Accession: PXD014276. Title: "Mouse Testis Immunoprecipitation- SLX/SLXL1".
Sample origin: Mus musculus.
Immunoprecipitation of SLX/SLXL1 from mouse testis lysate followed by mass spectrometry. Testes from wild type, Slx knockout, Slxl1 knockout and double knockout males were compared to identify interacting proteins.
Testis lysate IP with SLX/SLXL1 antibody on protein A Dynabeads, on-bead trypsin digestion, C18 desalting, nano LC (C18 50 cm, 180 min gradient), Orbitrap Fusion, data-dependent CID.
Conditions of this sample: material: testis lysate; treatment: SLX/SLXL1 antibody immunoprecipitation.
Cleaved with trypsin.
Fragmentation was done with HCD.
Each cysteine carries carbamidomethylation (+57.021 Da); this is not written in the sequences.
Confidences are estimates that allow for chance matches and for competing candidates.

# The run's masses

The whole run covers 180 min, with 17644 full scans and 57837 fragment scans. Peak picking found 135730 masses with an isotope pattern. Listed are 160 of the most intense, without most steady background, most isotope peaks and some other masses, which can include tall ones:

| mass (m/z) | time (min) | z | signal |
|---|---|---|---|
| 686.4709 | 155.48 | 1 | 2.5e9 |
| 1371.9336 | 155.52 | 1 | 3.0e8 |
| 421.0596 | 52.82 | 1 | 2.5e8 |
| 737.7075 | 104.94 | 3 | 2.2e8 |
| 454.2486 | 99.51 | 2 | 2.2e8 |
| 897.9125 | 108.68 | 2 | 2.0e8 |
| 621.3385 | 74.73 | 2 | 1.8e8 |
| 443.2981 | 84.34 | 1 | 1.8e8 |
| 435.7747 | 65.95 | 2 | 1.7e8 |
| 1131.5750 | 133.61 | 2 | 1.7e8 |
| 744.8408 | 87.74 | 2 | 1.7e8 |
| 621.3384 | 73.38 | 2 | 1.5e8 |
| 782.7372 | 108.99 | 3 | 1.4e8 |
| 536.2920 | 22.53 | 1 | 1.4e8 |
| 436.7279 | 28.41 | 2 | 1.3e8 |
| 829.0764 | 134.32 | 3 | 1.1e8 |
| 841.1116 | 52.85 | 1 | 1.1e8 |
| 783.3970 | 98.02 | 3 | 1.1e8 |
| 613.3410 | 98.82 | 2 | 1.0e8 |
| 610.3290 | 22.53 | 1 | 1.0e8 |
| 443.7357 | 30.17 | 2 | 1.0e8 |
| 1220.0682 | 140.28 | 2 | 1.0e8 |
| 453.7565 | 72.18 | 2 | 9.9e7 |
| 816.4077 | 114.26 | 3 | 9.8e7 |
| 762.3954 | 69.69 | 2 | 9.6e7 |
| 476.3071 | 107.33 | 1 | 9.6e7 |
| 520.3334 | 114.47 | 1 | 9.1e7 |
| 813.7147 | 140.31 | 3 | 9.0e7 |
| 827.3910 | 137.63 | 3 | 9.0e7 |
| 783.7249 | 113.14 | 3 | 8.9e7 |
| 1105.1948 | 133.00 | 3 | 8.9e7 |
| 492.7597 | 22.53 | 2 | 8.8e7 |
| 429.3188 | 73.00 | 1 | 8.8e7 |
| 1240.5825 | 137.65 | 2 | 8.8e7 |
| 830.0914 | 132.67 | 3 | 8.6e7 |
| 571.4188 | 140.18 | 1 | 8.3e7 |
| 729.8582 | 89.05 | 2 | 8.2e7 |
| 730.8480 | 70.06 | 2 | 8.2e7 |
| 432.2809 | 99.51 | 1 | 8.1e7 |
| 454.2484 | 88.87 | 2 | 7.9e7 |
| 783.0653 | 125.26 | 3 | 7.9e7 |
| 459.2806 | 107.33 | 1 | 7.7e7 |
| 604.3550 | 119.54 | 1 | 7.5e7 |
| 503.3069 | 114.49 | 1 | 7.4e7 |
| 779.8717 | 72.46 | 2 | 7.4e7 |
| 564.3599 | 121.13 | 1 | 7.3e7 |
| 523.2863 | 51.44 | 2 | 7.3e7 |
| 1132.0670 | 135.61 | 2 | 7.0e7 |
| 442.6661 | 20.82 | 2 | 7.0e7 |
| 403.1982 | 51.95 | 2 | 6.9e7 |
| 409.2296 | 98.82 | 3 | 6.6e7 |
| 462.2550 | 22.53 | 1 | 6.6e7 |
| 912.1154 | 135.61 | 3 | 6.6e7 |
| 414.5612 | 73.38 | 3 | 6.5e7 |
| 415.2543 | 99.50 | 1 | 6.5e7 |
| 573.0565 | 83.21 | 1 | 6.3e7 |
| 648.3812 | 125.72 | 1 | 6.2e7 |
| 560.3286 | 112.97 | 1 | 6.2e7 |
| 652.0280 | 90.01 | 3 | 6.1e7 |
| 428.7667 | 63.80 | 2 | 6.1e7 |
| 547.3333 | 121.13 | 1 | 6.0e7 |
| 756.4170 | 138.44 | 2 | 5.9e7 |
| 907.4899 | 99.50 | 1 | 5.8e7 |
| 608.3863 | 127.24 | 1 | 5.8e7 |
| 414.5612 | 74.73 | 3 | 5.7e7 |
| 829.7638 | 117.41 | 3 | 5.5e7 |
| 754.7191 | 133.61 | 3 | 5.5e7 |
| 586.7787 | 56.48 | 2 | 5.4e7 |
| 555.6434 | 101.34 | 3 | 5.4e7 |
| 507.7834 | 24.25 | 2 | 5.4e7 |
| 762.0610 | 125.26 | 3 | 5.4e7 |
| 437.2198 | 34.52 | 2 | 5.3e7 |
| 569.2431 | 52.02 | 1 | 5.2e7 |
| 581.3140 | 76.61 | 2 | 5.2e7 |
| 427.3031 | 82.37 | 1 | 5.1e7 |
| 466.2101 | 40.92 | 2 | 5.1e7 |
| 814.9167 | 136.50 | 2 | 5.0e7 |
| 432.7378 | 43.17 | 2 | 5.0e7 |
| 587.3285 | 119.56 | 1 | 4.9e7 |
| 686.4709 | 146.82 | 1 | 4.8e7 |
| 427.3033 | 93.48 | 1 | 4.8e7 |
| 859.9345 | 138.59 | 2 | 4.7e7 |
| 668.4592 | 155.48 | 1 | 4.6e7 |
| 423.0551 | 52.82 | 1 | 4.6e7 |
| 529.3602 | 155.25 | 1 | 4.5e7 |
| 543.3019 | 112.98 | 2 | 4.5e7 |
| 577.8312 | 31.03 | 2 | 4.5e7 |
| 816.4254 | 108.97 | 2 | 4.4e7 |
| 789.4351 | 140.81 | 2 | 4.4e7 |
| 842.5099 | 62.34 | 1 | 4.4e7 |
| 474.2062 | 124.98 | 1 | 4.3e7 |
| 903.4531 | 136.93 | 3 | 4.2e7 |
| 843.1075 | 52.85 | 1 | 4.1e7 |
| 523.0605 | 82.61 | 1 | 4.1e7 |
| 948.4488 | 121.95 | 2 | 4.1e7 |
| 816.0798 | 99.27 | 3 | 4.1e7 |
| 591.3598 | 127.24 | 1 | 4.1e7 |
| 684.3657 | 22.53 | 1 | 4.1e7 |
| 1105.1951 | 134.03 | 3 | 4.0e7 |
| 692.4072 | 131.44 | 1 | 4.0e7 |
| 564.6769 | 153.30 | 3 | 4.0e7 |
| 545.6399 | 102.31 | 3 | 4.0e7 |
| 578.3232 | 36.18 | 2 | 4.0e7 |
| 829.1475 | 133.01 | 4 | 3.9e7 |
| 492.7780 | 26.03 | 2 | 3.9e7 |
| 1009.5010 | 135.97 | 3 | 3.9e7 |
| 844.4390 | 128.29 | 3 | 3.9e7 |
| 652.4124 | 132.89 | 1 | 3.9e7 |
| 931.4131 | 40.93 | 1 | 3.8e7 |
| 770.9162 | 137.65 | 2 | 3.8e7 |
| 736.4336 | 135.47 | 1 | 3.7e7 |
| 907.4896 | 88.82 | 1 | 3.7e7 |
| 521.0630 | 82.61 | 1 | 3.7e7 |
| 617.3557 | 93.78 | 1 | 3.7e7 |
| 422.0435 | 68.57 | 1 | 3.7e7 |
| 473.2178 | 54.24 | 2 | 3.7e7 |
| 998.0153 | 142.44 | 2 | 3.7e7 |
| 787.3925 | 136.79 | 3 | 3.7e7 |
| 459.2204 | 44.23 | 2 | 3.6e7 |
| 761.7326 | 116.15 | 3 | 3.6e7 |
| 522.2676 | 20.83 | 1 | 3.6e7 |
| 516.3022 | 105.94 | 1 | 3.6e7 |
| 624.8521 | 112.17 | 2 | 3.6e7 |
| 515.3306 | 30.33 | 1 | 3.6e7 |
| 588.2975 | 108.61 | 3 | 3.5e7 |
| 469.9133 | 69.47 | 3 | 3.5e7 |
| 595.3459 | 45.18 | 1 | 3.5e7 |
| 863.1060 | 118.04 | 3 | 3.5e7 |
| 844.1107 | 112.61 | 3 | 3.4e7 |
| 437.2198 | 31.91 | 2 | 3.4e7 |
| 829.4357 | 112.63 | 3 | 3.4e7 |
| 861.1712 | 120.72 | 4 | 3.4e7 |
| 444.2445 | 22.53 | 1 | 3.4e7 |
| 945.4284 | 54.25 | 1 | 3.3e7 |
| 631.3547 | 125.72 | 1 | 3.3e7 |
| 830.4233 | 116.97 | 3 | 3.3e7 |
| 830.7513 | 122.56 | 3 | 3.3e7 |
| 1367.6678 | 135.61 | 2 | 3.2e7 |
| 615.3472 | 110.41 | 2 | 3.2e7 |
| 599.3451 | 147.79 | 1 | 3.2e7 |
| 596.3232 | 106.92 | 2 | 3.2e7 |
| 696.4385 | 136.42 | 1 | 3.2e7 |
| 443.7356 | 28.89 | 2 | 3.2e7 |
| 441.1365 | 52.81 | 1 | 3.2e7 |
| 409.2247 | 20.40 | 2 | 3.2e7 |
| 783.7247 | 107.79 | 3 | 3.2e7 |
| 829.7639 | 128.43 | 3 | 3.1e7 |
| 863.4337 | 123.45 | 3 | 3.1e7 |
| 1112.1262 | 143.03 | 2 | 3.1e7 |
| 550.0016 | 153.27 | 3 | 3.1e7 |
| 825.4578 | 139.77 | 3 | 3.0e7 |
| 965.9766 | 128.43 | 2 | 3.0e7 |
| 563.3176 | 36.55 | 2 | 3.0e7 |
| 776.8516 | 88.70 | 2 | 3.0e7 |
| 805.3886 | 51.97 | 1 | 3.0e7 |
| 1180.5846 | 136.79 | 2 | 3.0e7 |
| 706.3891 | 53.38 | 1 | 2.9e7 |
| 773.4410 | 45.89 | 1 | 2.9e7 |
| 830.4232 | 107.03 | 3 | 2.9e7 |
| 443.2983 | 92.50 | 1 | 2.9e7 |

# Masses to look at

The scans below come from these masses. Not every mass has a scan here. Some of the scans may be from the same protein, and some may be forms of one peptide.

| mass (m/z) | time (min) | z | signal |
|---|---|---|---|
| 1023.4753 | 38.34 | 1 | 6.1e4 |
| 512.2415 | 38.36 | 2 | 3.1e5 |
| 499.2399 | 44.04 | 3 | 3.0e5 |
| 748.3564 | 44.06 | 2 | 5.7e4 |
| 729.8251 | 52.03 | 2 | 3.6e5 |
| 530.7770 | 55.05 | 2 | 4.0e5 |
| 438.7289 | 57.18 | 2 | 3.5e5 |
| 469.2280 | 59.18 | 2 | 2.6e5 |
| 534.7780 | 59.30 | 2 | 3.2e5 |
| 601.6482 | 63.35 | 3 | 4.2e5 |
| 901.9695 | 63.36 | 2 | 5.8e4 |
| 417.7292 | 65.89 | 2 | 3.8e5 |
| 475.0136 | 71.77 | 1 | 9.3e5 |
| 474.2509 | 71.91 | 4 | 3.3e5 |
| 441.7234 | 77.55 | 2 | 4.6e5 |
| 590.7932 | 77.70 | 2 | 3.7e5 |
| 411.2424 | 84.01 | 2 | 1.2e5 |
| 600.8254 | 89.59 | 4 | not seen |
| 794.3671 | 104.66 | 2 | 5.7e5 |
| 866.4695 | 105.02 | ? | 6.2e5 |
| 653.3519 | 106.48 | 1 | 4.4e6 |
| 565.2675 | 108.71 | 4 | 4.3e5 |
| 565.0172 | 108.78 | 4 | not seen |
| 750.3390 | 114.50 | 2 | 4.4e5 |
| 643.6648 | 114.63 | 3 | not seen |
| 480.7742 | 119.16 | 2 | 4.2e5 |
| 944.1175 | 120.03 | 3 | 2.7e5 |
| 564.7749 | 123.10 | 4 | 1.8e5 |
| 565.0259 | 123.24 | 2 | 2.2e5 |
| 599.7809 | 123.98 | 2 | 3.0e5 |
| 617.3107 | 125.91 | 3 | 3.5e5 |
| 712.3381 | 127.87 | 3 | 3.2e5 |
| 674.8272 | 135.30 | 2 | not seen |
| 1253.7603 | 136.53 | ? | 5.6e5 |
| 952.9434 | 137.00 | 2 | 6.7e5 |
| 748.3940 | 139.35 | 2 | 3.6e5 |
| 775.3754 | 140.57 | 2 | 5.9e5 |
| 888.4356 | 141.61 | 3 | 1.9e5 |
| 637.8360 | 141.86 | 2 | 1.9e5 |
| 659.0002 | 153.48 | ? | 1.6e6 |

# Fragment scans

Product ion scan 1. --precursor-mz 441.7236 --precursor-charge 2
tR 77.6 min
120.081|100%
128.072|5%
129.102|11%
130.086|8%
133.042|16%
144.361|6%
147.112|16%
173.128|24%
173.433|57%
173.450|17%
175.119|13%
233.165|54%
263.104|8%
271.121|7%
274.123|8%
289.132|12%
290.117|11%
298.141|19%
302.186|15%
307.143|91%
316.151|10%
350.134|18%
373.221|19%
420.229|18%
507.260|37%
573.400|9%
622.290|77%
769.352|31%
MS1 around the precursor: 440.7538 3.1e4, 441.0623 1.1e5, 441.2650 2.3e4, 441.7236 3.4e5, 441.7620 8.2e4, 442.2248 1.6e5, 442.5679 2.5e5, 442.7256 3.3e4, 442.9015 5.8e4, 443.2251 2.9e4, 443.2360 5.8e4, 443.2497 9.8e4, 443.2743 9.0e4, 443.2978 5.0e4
Top candidate: LFDSLCK (confidence 99%)
From: Dynein axonemal heavy chain 17 (Dnah17, Q69Z23)
Peak assignments: 120.081: imm F, 307.143: y2, 622.290: y5, 233.165: a2, 507.260: y4, 769.352: y6, 298.141: internal-DSL-18, 350.134: internal-FDS, 420.229: y3, 147.112: y1, 133.042: imm C(cam), 289.132: y2-18, 129.102: y1-18, 290.117: y2-17, 316.151: internal-DSL, 130.086: y1-17, 274.123: internal-LC, 263.104: internal-FD

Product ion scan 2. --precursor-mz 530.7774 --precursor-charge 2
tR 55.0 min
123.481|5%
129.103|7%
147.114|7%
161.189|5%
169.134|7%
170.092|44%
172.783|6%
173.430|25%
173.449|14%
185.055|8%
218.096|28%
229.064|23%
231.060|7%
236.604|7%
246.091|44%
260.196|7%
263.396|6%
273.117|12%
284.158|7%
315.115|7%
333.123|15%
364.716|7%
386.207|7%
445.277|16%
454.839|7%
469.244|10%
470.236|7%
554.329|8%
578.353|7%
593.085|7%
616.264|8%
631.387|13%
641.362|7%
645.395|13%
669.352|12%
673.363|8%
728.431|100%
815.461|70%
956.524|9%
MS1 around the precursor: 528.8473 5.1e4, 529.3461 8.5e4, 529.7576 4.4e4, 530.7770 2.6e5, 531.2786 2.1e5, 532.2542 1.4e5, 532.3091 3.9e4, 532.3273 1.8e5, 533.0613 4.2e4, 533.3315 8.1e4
Top candidate: NMSPVSGQLK (confidence 99%)
From: Dynein axonemal heavy chain 17 (Dnah17, Q69Z23)
Peak assignments: 728.431: y7, 815.461: y8, 246.091: b2, 218.096: a2, 229.064: b2-17, 445.277: y4, 333.123: b3, 631.387: y6, 273.117: internal-SGQ, 469.244: internal-PVSGQ, 129.103: y1-18, 260.196: y2, 364.716: y7^2, 147.114: y1, 315.115: b3-18, 284.158: internal-SPV

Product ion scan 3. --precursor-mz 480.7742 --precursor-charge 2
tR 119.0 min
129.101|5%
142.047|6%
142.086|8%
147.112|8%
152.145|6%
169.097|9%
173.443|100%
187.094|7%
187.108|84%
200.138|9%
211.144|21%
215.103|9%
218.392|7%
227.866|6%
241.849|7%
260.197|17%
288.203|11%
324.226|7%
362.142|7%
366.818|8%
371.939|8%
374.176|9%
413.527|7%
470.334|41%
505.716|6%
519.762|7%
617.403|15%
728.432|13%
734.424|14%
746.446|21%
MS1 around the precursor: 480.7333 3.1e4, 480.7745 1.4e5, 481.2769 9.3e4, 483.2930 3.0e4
Top candidate: DVEFPLIK (confidence 99%)
From: Dynein axonemal heavy chain 17 (Dnah17, Q69Z23)
Peak assignments: 187.108: a2, 470.334: y4, 746.446: y6, 211.144: internal-PL, 260.197: y2, 617.403: y5, 728.432: y6-18, 215.103: b2, 147.112: y1, 324.226: internal-PLI, 129.101: y1-18

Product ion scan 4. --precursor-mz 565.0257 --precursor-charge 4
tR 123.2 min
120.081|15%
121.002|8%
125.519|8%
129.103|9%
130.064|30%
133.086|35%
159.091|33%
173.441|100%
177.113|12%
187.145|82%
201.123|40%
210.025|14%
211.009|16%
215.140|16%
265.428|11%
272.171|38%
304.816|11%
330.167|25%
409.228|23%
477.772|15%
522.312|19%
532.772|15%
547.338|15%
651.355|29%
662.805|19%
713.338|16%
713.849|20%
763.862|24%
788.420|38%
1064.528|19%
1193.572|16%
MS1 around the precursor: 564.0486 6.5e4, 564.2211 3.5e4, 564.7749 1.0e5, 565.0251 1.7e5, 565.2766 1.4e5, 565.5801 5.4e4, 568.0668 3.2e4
Top candidate: TLDITWTTMEFEHELHPR as its M+1 isotope (confidence 99%)
From: Dynein axonemal heavy chain 17 (Dnah17, Q69Z23)
Peak assignments: 187.145: a2, 272.171: y2, 788.420: y6, 159.091: imm W, 651.355: y5, 330.167: b3, 763.862: y12^2, 409.228: y3, 662.805: y10^2, 1064.528: y8, 522.312: y4, 1193.572: y9, 713.338: y11^2, 215.140: b2, 120.081: imm F, 532.772: y8^2

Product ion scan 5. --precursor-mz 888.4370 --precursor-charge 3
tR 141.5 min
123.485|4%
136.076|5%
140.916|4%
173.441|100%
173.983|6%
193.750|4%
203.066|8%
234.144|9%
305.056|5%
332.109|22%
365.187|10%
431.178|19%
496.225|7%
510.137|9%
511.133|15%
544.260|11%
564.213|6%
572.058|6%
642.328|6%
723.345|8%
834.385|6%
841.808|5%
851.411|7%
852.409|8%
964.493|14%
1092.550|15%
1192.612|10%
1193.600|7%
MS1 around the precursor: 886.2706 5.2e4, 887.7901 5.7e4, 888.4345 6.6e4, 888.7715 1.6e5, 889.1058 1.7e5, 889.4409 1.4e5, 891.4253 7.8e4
Top candidate: SDEVLVETLEDNQVQLQNLMMSK (confidence 99%)
From: Dynein axonemal heavy chain 17 (Dnah17, Q69Z23)
Peak assignments: 332.109: b3, 431.178: b4, 1092.550: y9, 964.493: y8, 544.260: b5, 365.187: y3, 234.144: y2, 203.066: b2, 723.345: y6, 851.411: y7, 496.225: y4, 834.385: y7-17

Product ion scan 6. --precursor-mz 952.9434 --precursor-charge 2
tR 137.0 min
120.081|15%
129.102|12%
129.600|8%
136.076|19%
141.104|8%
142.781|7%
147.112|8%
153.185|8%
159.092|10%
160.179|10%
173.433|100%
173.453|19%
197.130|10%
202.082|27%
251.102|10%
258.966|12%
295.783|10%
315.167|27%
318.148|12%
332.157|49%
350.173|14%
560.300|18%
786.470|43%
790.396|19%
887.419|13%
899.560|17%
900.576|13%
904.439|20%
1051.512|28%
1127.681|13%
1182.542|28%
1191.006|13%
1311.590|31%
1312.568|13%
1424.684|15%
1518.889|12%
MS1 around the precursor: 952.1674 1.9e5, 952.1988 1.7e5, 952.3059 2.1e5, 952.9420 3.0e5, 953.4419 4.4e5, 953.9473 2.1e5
Top candidate: YSVMLEMFNTELDNAK (confidence 99%)
From: Dynein axonemal heavy chain 17 (Dnah17, Q69Z23)
Peak assignments: 332.157: b3-18, 1311.590: y11, 1051.512: y9, 1182.542: y10, 315.167: y3-17, 904.439: y8, 790.396: y7, 136.076: imm Y, 560.300: y5, 1424.684: y12, 120.081: imm F, 350.173: b3, 887.419: y8-17, 318.148: internal-SVM, 129.102: y1-18, 251.102: b2, 147.112: y1

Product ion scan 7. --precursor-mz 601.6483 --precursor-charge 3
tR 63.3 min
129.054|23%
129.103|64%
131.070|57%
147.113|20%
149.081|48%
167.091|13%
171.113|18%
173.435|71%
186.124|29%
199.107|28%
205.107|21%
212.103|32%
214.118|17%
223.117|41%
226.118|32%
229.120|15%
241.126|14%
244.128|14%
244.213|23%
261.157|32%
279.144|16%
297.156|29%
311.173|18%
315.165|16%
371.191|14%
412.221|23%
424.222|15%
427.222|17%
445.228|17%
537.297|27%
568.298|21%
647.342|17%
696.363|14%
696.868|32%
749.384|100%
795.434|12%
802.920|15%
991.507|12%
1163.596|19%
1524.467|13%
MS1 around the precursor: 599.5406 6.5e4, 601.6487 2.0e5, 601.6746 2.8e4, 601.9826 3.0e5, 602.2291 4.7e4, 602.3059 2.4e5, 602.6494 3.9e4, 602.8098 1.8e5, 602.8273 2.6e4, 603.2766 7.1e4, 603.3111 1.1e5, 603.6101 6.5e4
Top candidate: TPNVVEATNKPDLYNK (confidence 99%)
From: Dynein axonemal heavy chain 17 (Dnah17, Q69Z23)
Peak assignments: 749.384: y6, 129.103: y1-18, 261.157: y2, 199.107: b2, 537.297: y4, 412.221: b4, 147.113: y1, 1163.596: y10, 171.113: a2, 311.173: internal-PNV, 802.920: y14^2, 424.222: y3, 696.363: y12^2, 244.128: y2-17, 991.507: y8

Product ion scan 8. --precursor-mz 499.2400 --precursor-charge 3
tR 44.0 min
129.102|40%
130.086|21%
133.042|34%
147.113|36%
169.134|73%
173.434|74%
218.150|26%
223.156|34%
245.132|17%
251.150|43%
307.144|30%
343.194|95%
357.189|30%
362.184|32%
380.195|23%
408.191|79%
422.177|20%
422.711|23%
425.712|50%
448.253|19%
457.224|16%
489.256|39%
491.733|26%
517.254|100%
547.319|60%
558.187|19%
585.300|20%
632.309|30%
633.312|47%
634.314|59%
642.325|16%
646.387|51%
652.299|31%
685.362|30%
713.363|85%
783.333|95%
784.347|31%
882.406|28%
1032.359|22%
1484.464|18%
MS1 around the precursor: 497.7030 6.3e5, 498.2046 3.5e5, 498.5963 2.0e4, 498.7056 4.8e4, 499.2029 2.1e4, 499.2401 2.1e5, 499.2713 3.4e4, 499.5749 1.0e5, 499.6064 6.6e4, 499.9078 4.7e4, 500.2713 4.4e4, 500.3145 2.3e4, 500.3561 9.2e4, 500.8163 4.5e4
Top candidate: HIEHPVMSSMEAK (confidence 99%)
From: Dynein axonemal heavy chain 17 (Dnah17, Q69Z23)
Peak assignments: 517.254: b4, 783.333: y7, 713.363: b6, 251.150: b2, 129.102: y1-18, 489.256: a4, 147.113: y1, 223.156: a2, 362.184: b3-18, 652.299: y6, 357.189: b6^2, 882.406: y8, 218.150: y2, 422.711: b7^2, 380.195: b3, 130.086: y1-17, 457.224: b8-18^2
Probable second peptide in the scan: RLAEDGAHVVVSSR [z=3] - 448.253: y4, 547.319: y5, 585.300: b5, 642.325: b6, 646.387: y6

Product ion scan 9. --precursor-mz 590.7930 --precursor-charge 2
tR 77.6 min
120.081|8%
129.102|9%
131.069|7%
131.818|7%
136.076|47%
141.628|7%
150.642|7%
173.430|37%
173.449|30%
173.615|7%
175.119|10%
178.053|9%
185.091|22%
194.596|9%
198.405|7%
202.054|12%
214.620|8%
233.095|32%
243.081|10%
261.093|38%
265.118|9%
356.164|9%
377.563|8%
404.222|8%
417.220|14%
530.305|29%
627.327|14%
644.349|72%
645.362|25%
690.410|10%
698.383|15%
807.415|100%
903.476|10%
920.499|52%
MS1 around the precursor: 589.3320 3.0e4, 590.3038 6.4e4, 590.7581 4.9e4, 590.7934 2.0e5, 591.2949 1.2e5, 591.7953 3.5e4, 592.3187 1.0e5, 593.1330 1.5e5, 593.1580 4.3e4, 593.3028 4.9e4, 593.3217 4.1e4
Top candidate: EMLYNLQNR (confidence 99%)
From: Dynein axonemal heavy chain 17 (Dnah17, Q69Z23)
Peak assignments: 807.415: y6, 644.349: y5, 920.499: y7, 136.076: imm Y, 261.093: b2, 233.095: a2, 530.305: y4, 627.327: y5-17, 417.220: y3, 175.119: y1, 903.476: y7-17, 243.081: b2-18, 356.164: b3-18

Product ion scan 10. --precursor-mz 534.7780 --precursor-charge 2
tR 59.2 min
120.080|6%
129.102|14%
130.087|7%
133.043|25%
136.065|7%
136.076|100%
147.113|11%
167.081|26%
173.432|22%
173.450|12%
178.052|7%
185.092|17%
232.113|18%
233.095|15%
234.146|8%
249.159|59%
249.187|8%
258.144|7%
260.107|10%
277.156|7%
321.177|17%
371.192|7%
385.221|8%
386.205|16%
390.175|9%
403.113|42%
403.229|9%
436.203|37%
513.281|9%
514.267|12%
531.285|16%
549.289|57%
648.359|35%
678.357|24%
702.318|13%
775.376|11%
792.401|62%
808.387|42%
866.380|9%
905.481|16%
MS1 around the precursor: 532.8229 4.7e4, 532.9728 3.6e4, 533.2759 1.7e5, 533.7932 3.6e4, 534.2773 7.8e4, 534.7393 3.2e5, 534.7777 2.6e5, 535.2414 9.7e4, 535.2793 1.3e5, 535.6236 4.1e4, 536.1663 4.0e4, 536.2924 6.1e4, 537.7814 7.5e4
Top candidate: YLNFQQQK (confidence 99%)
From: Dynein axonemal heavy chain 17 (Dnah17, Q69Z23)
Peak assignments: 136.076: imm Y, 792.401: y6, 249.159: a2, 678.357: y5, 386.205: y3-17, 531.285: y4, 905.481: y7, 129.102: y1-18, 514.267: y4-17, 147.113: y1, 775.376: y6-17, 390.175: internal-NFQ, 513.281: y4-18, 403.229: y3, 385.221: y3-18, 130.087: y1-17, 277.156: b2, 258.144: y2-17, 120.080: imm F
Probable second peptide in the scan: EMCVLDSSK [z=2] - 234.146: y2, 321.177: y3, 436.203: y4, 549.289: y5, 648.359: y6, 808.387: y7

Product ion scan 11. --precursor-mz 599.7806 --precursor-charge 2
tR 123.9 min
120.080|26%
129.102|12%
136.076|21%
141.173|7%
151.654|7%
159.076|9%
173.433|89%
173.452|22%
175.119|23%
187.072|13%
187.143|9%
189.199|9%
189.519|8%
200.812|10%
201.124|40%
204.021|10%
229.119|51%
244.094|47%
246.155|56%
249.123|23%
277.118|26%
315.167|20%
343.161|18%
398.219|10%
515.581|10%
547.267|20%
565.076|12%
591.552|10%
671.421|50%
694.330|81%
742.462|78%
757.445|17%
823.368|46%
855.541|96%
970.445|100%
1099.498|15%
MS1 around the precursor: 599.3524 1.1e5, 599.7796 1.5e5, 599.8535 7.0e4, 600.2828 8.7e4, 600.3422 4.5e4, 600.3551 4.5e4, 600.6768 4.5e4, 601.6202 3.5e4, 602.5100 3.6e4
Top candidate: VEFEFWDAR (confidence 99%)
From: Dynein axonemal heavy chain 17 (Dnah17, Q69Z23)
Peak assignments: 970.445: y7, 694.330: y5, 246.155: y2, 229.119: b2, 823.368: y6, 201.124: a2, 120.080: imm F, 277.118: internal-EF, 175.119: y1, 249.123: internal-EF-28, 547.267: y4, 1099.498: y8
Probable second peptide in the scan: DAGVIAGLNVLR [z=2] - 187.072: b2, 244.094: b3, 343.161: b4, 671.421: y6, 742.462: y7, 855.541: y8

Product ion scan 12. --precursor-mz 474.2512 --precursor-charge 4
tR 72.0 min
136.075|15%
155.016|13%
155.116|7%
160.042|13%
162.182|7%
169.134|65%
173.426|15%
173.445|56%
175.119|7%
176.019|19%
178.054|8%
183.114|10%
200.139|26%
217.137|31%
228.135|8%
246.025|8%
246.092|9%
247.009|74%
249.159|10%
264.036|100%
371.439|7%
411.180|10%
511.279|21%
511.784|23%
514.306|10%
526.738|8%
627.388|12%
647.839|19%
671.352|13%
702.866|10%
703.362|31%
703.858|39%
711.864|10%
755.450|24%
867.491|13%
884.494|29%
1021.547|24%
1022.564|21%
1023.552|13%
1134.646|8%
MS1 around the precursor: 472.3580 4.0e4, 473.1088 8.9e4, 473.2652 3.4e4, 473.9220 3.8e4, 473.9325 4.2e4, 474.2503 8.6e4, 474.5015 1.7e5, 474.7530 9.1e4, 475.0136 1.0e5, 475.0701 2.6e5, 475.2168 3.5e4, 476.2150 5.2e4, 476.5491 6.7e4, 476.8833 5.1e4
Top candidate: LMNLQCIHEQLNRPK (confidence 99%)
From: Dynein axonemal heavy chain 17 (Dnah17, Q69Z23)
Peak assignments: 703.858: y11-17^2 iso1, 217.137: a2, 703.362: y11-17^2, 884.494: y7, 755.450: y6, 1021.547: y8, 511.784: y8^2 iso1, 511.279: y8^2, 647.839: y10^2, 627.388: y5, 711.864: y11^2, 514.306: y4, 411.180: internal-CIH, 702.866: y11-18^2, 1134.646: y9

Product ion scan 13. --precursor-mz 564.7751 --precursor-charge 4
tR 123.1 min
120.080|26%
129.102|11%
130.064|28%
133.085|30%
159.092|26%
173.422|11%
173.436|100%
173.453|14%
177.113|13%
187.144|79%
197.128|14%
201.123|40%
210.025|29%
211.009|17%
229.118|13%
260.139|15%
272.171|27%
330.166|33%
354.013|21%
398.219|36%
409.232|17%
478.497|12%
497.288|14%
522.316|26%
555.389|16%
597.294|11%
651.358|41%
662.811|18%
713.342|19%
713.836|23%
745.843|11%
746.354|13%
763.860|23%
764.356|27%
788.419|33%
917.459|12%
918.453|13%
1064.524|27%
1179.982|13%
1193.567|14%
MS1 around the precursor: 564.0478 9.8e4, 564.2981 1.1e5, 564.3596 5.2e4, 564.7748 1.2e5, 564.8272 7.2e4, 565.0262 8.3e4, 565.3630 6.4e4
Top candidate: TLDITWTTMEFEHELHPR (confidence 99%)
From: Dynein axonemal heavy chain 17 (Dnah17, Q69Z23)
Peak assignments: 187.144: a2, 651.358: y5, 201.123: internal-LD-28, 330.166: b3, 788.419: y6, 272.171: y2, 764.356: y12^2 iso1, 1064.524: y8, 522.316: y4, 159.092: imm W, 120.080: imm F, 763.860: y12^2, 713.342: y11^2, 662.811: y10^2, 409.232: y3, 1193.567: y9, 197.128: b2-18, 229.118: internal-LD, 917.459: y7, 597.294: y9^2

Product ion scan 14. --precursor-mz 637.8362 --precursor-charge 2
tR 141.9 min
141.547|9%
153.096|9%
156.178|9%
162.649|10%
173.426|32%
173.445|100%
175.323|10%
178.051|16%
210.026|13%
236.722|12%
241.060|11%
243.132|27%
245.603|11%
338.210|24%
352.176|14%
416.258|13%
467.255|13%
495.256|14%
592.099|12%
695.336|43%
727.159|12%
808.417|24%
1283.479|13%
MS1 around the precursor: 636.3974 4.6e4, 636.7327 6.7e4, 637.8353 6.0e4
Top candidate: (-17.03)-QLLEIAESNFK (confidence 90%)
From: Ankyrin repeat domain-containing protein 42 (Ankrd42, Q3V096)
Peak assignments: 695.336: y6, 338.210: b3, 808.417: y7, 495.256: y4, 467.255: b4

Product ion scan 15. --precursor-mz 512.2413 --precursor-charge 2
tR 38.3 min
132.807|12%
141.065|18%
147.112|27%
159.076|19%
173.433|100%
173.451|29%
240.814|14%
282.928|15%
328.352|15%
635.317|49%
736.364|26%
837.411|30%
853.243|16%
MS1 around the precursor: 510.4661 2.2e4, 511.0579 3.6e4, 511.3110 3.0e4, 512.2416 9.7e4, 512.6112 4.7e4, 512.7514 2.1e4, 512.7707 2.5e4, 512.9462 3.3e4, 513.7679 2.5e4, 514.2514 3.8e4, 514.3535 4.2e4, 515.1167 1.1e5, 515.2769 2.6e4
Top candidate: ADTTSQSWK (confidence 99%)
From: Dynein axonemal heavy chain 17 (Dnah17, Q69Z23)
Peak assignments: 635.317: y5, 837.411: y7, 147.112: y1, 736.364: y6, 159.076: a2

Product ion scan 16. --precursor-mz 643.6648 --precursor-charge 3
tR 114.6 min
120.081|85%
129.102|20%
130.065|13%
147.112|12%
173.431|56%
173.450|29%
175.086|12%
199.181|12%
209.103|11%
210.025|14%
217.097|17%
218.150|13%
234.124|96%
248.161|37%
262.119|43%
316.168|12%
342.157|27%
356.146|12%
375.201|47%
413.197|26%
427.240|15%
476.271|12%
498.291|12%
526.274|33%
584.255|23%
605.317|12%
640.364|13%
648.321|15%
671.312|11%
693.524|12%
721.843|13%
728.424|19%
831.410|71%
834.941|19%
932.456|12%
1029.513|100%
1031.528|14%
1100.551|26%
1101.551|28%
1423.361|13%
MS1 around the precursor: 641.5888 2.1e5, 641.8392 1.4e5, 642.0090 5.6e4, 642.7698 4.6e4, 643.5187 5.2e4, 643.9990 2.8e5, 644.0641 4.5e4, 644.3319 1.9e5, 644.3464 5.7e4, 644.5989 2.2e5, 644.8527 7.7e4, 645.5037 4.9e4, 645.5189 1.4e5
Top candidate: NFLIFGHAPTPEELDTK (confidence 99%)
From: Dynein axonemal heavy chain 17 (Dnah17, Q69Z23)
Peak assignments: 1029.513: y9, 234.124: a2, 120.081: imm F, 831.410: y7, 375.201: b3, 262.119: b2, 248.161: y2, 1101.551: y10 iso1, 342.157: internal-FGH, 1100.551: y10, 584.255: internal-PEELD, 129.102: y1-18, 476.271: y4, 356.146: internal-PEE, 932.456: y8, 605.317: y5, 147.112: y1, 209.103: internal-HA

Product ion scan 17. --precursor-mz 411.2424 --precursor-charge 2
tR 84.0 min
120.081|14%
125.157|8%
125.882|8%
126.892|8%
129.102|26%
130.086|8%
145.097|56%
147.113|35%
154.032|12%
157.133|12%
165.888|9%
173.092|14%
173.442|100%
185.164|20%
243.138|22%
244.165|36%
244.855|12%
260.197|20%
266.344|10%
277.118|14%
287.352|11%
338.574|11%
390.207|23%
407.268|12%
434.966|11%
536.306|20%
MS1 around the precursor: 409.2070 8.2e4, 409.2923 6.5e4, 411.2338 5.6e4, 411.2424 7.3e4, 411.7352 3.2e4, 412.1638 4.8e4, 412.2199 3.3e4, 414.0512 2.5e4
Top candidate: TAIEFLK (confidence 98%)
From: Dynein axonemal heavy chain 17 (Dnah17, Q69Z23)
Peak assignments: 145.097: a2, 147.113: y1, 129.102: y1-18, 260.197: y2, 536.306: y4, 120.081: imm F, 173.092: b2, 407.268: y3, 130.086: y1-17

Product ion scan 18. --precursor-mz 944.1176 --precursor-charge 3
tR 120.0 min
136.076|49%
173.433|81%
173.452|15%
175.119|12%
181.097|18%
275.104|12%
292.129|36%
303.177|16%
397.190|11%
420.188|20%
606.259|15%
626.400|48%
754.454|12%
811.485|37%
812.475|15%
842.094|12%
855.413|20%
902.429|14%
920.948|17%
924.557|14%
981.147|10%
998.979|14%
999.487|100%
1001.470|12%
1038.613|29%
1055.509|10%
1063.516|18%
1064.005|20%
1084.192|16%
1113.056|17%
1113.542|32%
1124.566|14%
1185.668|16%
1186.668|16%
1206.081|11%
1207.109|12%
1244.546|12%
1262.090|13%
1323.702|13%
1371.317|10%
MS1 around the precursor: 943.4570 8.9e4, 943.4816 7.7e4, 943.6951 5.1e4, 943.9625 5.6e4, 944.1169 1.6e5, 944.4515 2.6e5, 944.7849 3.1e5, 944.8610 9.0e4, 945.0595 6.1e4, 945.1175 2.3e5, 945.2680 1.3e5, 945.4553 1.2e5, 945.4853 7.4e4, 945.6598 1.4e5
Top candidate: YQQWVEGVDQDCHFNLGQPLIQR (confidence 99%)
From: Dynein axonemal heavy chain 17 (Dnah17, Q69Z23)
Peak assignments: 136.076: imm Y, 626.400: y5, 811.485: y7, 292.129: b2, 1038.613: y9, 420.188: b3, 1063.516: y18^2, 1113.056: y19^2, 920.948: y15^2, 303.177: y2, 1186.668: y10 iso1, 1185.668: y10, 606.259: b4, 924.557: y8, 998.979: y17^2, 275.104: b2-17, 175.119: y1, 754.454: y6, 1206.081: y20^2

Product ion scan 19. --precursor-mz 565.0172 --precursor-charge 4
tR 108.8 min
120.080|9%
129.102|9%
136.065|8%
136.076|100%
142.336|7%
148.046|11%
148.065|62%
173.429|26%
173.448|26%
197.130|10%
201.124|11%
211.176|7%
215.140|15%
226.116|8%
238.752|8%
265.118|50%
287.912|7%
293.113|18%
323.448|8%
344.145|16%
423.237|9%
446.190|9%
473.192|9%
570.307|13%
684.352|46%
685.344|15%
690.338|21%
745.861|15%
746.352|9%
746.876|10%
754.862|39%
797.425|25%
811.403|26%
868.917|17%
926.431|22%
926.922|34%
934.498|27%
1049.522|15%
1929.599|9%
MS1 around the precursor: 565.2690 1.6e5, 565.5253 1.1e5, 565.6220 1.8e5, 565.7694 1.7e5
Top candidate: YEIDDIESDKDHINFFTR (confidence 99%)
From: Ankyrin repeat domain-containing protein 42 (Ankrd42, Q3V096)
Peak assignments: 136.076: imm Y, 265.118: a2, 684.352: y5, 754.862: y12^2, 934.498: y7, 811.403: y13^2, 797.425: y6, 926.431: y15^2, 690.338: y11^2, 293.113: b2, 868.917: y14^2, 344.145: internal-IDD, 1049.522: y8, 745.861: y12-18^2, 570.307: y4, 120.080: imm F, 423.237: y3, 473.192: internal-EIDD, 746.352: y12-17^2, 446.190: internal-SDKD

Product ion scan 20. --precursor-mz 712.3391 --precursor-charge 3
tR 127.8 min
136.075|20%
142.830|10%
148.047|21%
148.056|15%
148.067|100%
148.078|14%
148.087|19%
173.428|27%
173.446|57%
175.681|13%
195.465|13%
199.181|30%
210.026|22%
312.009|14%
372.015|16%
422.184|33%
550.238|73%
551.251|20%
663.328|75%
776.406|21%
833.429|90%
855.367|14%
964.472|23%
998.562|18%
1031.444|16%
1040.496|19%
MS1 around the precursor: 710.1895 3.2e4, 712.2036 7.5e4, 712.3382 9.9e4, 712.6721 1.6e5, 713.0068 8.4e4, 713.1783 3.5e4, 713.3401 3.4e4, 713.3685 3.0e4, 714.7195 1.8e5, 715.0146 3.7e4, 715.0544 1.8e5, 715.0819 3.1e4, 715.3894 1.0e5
Top candidate: LIYDKYDEMMGLLQSCR (confidence 90%)
From: Dynein axonemal heavy chain 17 (Dnah17, Q69Z23)
Peak assignments: 833.429: y7, 663.328: y5, 550.238: y4, 422.184: y3, 199.181: a2, 964.472: y8, 776.406: y6, 136.075: imm Y, 1040.496: b8

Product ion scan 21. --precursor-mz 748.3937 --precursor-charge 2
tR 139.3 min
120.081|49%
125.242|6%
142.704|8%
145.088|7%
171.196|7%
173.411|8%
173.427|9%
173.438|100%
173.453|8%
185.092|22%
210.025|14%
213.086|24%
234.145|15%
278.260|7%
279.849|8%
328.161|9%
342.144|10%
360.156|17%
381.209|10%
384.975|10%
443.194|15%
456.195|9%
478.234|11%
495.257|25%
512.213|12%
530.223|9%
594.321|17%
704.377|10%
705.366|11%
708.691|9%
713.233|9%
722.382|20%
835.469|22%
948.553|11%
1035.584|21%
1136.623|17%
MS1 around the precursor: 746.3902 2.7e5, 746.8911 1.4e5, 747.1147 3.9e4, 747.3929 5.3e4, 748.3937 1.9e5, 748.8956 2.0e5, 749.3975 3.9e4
Top candidate: DPFTSLIQVNFSK (confidence 99%)
From: Dynein axonemal heavy chain 17 (Dnah17, Q69Z23)
Peak assignments: 120.081: imm F, 495.257: y4, 213.086: b2, 185.092: a2, 835.469: y7, 1035.584: y9, 722.382: y6, 1136.623: y10, 360.156: b3, 594.321: y5, 443.194: b4-18, 234.145: y2, 948.553: y8, 478.234: y4-17, 342.144: b3-18, 381.209: y3, 704.377: y6-18, 530.223: b5-18

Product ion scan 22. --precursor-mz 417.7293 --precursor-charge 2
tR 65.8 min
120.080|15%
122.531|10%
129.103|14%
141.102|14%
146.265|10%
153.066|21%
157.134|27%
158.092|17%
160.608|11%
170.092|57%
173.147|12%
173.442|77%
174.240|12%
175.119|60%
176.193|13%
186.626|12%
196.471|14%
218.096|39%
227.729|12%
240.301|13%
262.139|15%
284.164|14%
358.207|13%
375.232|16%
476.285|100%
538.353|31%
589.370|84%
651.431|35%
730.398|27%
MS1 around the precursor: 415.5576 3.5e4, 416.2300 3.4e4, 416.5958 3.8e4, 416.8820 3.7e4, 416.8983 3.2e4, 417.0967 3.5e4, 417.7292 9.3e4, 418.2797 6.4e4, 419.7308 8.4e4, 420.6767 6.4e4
Top candidate: NMITSLR (confidence 95%)
From: Dynein axonemal heavy chain 17 (Dnah17, Q69Z23)
Peak assignments: 476.285: y4, 589.370: y5, 175.119: y1, 218.096: a2, 158.092: y1-17, 375.232: y3, 358.207: y3-17

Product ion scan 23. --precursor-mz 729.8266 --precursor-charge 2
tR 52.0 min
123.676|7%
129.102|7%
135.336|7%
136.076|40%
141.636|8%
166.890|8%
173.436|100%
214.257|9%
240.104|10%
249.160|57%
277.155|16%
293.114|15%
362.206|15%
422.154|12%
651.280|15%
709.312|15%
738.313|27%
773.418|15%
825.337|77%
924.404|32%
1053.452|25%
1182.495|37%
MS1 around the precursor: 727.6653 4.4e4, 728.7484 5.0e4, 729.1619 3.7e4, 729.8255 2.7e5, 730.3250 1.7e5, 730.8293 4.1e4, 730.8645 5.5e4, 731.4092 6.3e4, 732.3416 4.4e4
Top candidate: LYEEVSSCENTK (confidence 99%)
From: Dynein axonemal heavy chain 17 (Dnah17, Q69Z23)
Peak assignments: 825.337: y7, 249.160: a2, 136.076: imm Y, 1182.495: y10, 924.404: y8, 738.313: y6, 1053.452: y9, 277.155: b2, 362.206: y3, 651.280: y5, 293.114: internal-YE, 422.154: internal-YEE, 129.102: y1-18

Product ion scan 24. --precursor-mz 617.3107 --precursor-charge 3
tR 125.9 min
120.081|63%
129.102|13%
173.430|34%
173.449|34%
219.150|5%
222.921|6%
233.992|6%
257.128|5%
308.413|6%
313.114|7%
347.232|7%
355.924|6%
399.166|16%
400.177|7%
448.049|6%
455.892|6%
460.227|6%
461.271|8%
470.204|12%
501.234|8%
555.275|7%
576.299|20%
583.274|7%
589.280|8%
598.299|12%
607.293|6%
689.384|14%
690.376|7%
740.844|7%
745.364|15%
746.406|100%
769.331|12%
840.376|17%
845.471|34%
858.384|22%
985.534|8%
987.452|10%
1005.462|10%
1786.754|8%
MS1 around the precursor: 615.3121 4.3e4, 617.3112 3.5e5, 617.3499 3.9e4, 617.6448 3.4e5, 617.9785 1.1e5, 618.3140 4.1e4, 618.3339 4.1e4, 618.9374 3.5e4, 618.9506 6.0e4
Top candidate: EMKPWDAFVGLDNTVK (confidence 90%)
From: Dynein axonemal heavy chain 17 (Dnah17, Q69Z23)
Peak assignments: 746.406: y7, 120.081: imm F, 845.471: y8, 858.384: b7, 576.299: y5, 840.376: b7-18, 399.166: internal-PWD, 689.384: y6, 129.102: y1-18, 769.331: b6-18, 470.204: internal-PWDA, 987.452: b8-18, 1005.462: b8, 461.271: y4, 347.232: y3

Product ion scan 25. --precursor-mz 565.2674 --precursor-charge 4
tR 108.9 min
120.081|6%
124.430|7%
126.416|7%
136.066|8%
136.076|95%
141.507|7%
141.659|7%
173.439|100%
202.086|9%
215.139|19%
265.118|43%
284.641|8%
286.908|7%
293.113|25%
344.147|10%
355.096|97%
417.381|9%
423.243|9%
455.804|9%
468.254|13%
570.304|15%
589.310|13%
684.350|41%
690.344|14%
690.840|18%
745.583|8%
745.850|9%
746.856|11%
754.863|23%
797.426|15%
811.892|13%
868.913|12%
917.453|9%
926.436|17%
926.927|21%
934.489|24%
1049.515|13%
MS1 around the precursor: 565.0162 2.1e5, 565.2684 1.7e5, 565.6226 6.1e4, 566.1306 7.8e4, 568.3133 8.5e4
Top candidate: YEIDDIESDKDHINFFTR as its M+1 isotope (confidence 99%)
From: Ankyrin repeat domain-containing protein 42 (Ankrd42, Q3V096)
Peak assignments: 136.076: imm Y, 265.118: a2, 684.350: y5, 293.113: b2, 934.489: y7, 754.863: y12^2, 690.840: y11^2 iso1, 926.436: y15^2, 797.426: y6, 570.304: y4, 690.344: y11^2, 589.310: y9^2, 1049.515: y8, 868.913: y14^2, 344.147: internal-IDD, 745.850: y12-18^2, 423.243: y3, 917.453: y7-17, 120.081: imm F

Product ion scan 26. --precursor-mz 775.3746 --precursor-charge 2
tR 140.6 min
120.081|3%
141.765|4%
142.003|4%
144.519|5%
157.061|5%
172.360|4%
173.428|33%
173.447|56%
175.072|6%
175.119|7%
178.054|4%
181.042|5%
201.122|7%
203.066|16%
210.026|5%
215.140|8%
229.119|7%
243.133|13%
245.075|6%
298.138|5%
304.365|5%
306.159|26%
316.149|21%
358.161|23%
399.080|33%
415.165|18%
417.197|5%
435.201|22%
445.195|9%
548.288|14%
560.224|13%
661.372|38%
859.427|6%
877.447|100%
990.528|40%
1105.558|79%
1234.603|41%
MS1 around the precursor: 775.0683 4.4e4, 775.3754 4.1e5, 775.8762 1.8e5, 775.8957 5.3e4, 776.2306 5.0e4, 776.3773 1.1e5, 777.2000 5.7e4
Top candidate: SDLEDITDLIEMR (confidence 99%)
From: Dynein axonemal heavy chain 17 (Dnah17, Q69Z23)
Peak assignments: 877.447: y7, 1105.558: y9, 1234.603: y10, 990.528: y8, 661.372: y5, 306.159: y2, 358.161: internal-DLE, 435.201: y3, 316.149: b3, 203.066: b2, 548.288: y4, 560.224: b5, 243.133: internal-LE, 445.195: b4, 215.140: internal-IT, 175.119: y1, 229.119: internal-DL, 201.122: internal-DL-28, 859.427: y7-18, 175.072: a2, 245.075: internal-ED, 417.197: y3-18, 298.138: b3-18

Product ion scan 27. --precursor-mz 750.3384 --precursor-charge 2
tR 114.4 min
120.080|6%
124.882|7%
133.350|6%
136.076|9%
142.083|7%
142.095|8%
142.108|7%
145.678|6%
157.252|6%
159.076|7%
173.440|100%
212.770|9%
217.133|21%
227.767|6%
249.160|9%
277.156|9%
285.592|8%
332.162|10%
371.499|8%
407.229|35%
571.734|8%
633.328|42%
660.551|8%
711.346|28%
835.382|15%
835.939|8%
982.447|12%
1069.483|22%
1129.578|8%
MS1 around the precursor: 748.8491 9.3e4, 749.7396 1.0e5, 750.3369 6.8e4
Top candidate: DAPFSFSDPEPYK (confidence 90%)
From: Dynein axonemal heavy chain 17 (Dnah17, Q69Z23)
Peak assignments: 633.328: y5, 407.229: y3, 1069.483: y9, 835.382: y7, 982.447: y8, 332.162: internal-PFS, 136.076: imm Y, 159.076: a2, 120.080: imm F

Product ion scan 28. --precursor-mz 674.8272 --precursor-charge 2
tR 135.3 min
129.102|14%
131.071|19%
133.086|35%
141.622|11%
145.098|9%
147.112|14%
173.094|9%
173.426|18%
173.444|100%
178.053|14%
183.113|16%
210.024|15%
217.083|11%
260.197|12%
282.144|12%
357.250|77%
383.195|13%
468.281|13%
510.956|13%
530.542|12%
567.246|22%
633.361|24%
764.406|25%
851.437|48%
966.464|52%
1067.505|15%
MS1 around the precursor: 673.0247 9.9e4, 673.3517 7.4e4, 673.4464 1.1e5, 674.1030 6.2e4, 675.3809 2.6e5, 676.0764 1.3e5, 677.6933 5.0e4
Top candidate: (-17.03)-QVATDSMFEPLK (confidence 99%)
From: Dynein axonemal heavy chain 17 (Dnah17, Q69Z23)
Peak assignments: 357.250: y3, 966.464: y8, 851.437: y7, 764.406: y6, 633.361: y5, 567.246: b6-18, 183.113: a2, 1067.505: y9, 147.112: y1, 129.102: y1-18, 383.195: b4, 468.281: y4-18, 260.197: y2, 282.144: b3, 217.083: internal-TD, 173.094: internal-AT, 145.098: internal-AT-28

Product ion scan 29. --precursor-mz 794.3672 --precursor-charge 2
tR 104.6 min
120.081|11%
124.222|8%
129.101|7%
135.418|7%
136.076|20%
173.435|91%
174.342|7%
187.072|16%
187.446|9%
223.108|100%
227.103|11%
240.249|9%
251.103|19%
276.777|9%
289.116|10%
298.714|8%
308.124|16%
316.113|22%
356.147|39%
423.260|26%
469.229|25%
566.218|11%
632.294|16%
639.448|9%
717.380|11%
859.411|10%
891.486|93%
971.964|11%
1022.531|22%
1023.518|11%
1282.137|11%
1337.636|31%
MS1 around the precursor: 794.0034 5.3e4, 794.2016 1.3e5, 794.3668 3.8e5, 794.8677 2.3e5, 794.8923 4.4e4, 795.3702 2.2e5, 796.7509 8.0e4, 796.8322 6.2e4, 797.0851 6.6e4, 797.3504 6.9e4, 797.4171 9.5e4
Top candidate: SYGEEMPEEIYLK (confidence 90%)
From: Dynein axonemal heavy chain 17 (Dnah17, Q69Z23)
Peak assignments: 223.108: a2, 891.486: y7, 356.147: internal-PEE, 1337.636: y11, 423.260: y3, 469.229: internal-PEEI, 1022.531: y8, 316.113: internal-GEE, 136.076: imm Y, 251.103: b2, 187.072: internal-GE, 632.294: y10-17^2, 308.124: b3, 566.218: b5, 227.103: internal-PE, 129.101: y1-18

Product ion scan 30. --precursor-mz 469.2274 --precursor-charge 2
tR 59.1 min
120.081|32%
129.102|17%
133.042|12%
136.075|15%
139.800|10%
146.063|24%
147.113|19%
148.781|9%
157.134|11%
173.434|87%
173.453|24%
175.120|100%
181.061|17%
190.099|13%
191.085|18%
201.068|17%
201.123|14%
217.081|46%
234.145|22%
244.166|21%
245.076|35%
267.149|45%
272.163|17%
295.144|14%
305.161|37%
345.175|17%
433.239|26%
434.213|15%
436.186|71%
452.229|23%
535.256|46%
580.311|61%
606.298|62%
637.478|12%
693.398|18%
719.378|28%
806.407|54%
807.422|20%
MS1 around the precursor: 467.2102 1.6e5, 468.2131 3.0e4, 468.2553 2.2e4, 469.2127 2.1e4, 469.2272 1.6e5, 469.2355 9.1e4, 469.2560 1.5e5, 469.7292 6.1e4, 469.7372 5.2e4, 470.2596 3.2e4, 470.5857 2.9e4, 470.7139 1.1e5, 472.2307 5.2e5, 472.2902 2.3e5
Top candidate: MSLAVCEK (confidence 99%)
From: Dynein axonemal heavy chain 17 (Dnah17, Q69Z23)
Peak assignments: 436.186: y3, 606.298: y5, 806.407: y7, 535.256: y4, 719.378: y6, 147.113: y1, 191.085: a2, 129.102: y1-18, 201.068: b2-18, 272.163: internal-SLA, 133.042: imm C(cam)

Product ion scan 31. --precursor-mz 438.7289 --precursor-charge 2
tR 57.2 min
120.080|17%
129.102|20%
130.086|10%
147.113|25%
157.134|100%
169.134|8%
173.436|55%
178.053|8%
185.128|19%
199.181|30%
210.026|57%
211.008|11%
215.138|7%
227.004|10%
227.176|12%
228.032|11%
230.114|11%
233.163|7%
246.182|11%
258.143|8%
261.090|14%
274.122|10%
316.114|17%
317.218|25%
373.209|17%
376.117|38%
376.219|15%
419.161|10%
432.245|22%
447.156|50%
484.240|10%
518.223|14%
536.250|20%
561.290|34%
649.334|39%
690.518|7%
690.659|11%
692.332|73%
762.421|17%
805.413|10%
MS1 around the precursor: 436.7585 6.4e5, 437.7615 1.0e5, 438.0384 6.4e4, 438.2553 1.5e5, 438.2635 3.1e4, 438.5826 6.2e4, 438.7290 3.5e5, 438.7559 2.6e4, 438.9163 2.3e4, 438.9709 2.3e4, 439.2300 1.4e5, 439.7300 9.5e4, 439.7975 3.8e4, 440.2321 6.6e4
Top candidate: ALMEDAVK (confidence 99%)
From: Dynein axonemal heavy chain 17 (Dnah17, Q69Z23)
Peak assignments: 157.134: a2, 692.332: y6, 447.156: internal-MEDA, 376.117: internal-MED, 561.290: y5, 147.113: y1, 317.218: y3, 432.245: y4, 129.102: y1-18, 185.128: b2, 316.114: internal-EDA, 246.182: y2, 805.413: y7, 130.086: y1-17

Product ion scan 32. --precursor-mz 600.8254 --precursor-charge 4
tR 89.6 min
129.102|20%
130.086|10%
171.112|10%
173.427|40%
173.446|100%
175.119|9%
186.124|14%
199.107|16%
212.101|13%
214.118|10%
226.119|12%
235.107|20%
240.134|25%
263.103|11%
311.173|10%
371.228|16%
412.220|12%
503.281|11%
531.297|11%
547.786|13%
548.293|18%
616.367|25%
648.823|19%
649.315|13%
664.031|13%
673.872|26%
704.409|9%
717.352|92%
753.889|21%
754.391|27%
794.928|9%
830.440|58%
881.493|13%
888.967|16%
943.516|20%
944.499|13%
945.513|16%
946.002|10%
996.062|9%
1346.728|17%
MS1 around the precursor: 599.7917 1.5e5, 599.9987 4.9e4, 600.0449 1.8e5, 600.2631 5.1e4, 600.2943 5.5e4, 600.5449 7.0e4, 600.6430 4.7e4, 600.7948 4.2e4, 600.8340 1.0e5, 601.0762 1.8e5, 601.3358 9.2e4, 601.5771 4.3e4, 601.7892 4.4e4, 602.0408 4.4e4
Against scan 7, this peptide measures about 597.35 Da heavier. The peaks in common include that scan's b2 and b4. Shifted by that mass: that scan's y6 to 1346.728 (y11 here).
Top candidate: TPNVVEATNKPDLYNKLENLK (confidence 90%)
From: Dynein axonemal heavy chain 17 (Dnah17, Q69Z23)
Peak assignments: 673.872: y11^2, 616.367: y5, 129.102: y1-18, 1346.728: y11, 945.513: y16^2, 199.107: b2, 412.220: b4, 503.281: y4, 171.112: a2, 130.086: y1-17, 794.928: y13^2
Probable second peptide in the scan: GSLLLGEVQER [z=2] - 175.119: y1, 371.228: b4, 717.352: y6, 830.440: y7, 943.516: y8

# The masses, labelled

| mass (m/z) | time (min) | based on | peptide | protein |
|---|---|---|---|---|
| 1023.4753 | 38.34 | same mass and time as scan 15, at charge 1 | ADTTSQSWK | Dnah17 |
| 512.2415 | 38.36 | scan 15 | ADTTSQSWK | Dnah17 |
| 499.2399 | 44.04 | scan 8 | HIEHPVMSSMEAK | Dnah17 |
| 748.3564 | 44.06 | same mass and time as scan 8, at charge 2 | HIEHPVMSSMEAK | Dnah17 |
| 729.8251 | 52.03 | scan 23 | LYEEVSSCENTK | Dnah17 |
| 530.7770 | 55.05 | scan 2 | NMSPVSGQLK | Dnah17 |
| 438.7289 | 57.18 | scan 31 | ALMEDAVK | Dnah17 |
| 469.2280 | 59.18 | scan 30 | MSLAVCEK | Dnah17 |
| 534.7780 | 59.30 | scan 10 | YLNFQQQK | Dnah17 |
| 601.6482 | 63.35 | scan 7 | TPNVVEATNKPDLYNK | Dnah17 |
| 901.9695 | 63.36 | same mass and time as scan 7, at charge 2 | TPNVVEATNKPDLYNK | Dnah17 |
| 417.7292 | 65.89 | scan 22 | NMITSLR | Dnah17 |
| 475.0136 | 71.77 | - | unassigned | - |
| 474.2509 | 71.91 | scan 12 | LMNLQCIHEQLNRPK | Dnah17 |
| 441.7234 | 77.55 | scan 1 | LFDSLCK | Dnah17 |
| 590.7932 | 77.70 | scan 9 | EMLYNLQNR | Dnah17 |
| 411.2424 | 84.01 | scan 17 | TAIEFLK | Dnah17 |
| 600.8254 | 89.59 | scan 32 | TPNVVEATNKPDLYNKLENLK | Dnah17 |
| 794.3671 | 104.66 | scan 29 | SYGEEMPEEIYLK | Dnah17 |
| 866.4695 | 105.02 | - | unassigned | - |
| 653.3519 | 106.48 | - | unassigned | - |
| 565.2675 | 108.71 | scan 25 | YEIDDIESDKDHINFFTR as its M+1 isotope | Ankrd42 |
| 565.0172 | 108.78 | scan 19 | YEIDDIESDKDHINFFTR | Ankrd42 |
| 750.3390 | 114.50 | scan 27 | DAPFSFSDPEPYK | Dnah17 |
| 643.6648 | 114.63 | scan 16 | NFLIFGHAPTPEELDTK | Dnah17 |
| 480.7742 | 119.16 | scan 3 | DVEFPLIK | Dnah17 |
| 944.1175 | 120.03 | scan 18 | YQQWVEGVDQDCHFNLGQPLIQR | Dnah17 |
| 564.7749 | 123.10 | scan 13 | TLDITWTTMEFEHELHPR | Dnah17 |
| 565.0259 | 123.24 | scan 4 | TLDITWTTMEFEHELHPR as its M+1 isotope | Dnah17 |
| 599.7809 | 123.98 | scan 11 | VEFEFWDAR | Dnah17 |
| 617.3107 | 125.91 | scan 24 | EMKPWDAFVGLDNTVK | Dnah17 |
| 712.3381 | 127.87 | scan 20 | LIYDKYDEMMGLLQSCR | Dnah17 |
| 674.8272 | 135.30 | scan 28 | (-17.03)-QVATDSMFEPLK | Dnah17 |
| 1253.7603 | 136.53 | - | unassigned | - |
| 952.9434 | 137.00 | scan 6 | YSVMLEMFNTELDNAK | Dnah17 |
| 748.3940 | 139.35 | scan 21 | DPFTSLIQVNFSK | Dnah17 |
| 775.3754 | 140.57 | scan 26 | SDLEDITDLIEMR | Dnah17 |
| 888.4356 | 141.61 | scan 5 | SDEVLVETLEDNQVQLQNLMMSK | Dnah17 |
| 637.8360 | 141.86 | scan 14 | (-17.03)-QLLEIAESNFK | Ankrd42 |
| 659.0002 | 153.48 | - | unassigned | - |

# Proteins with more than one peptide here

- Scans 1, 2, 3, 4, 5, 6, 7, 8, 9, 10, 11, 12, 13, 15, 16, 17, 18, 20, 21, 22, 23, 24, 26, 27, 28, 29, 30, 31 and 32: 28 peptides of Dynein axonemal heavy chain 17 (Dnah17, Q69Z23). These scans cover residues 223-246, 430-436, 542-557, 578-587, 605-634, 638-673, 684-691, 730-737, 770-778, 849-857, 951-963, 1001-1017, 1042-1053, 1133-1144, 1152-1164, 1218-1230, 1319-1341, 1409-1426, 1434-1456, 1522-1558 and 1602-1608 of its 4481 residues.
- Scans 14, 19 and 25: 2 peptides of Ankyrin repeat domain-containing protein 42 (Ankrd42, Q3V096). These scans cover residues 356-373 and 409-419 of its 527 residues.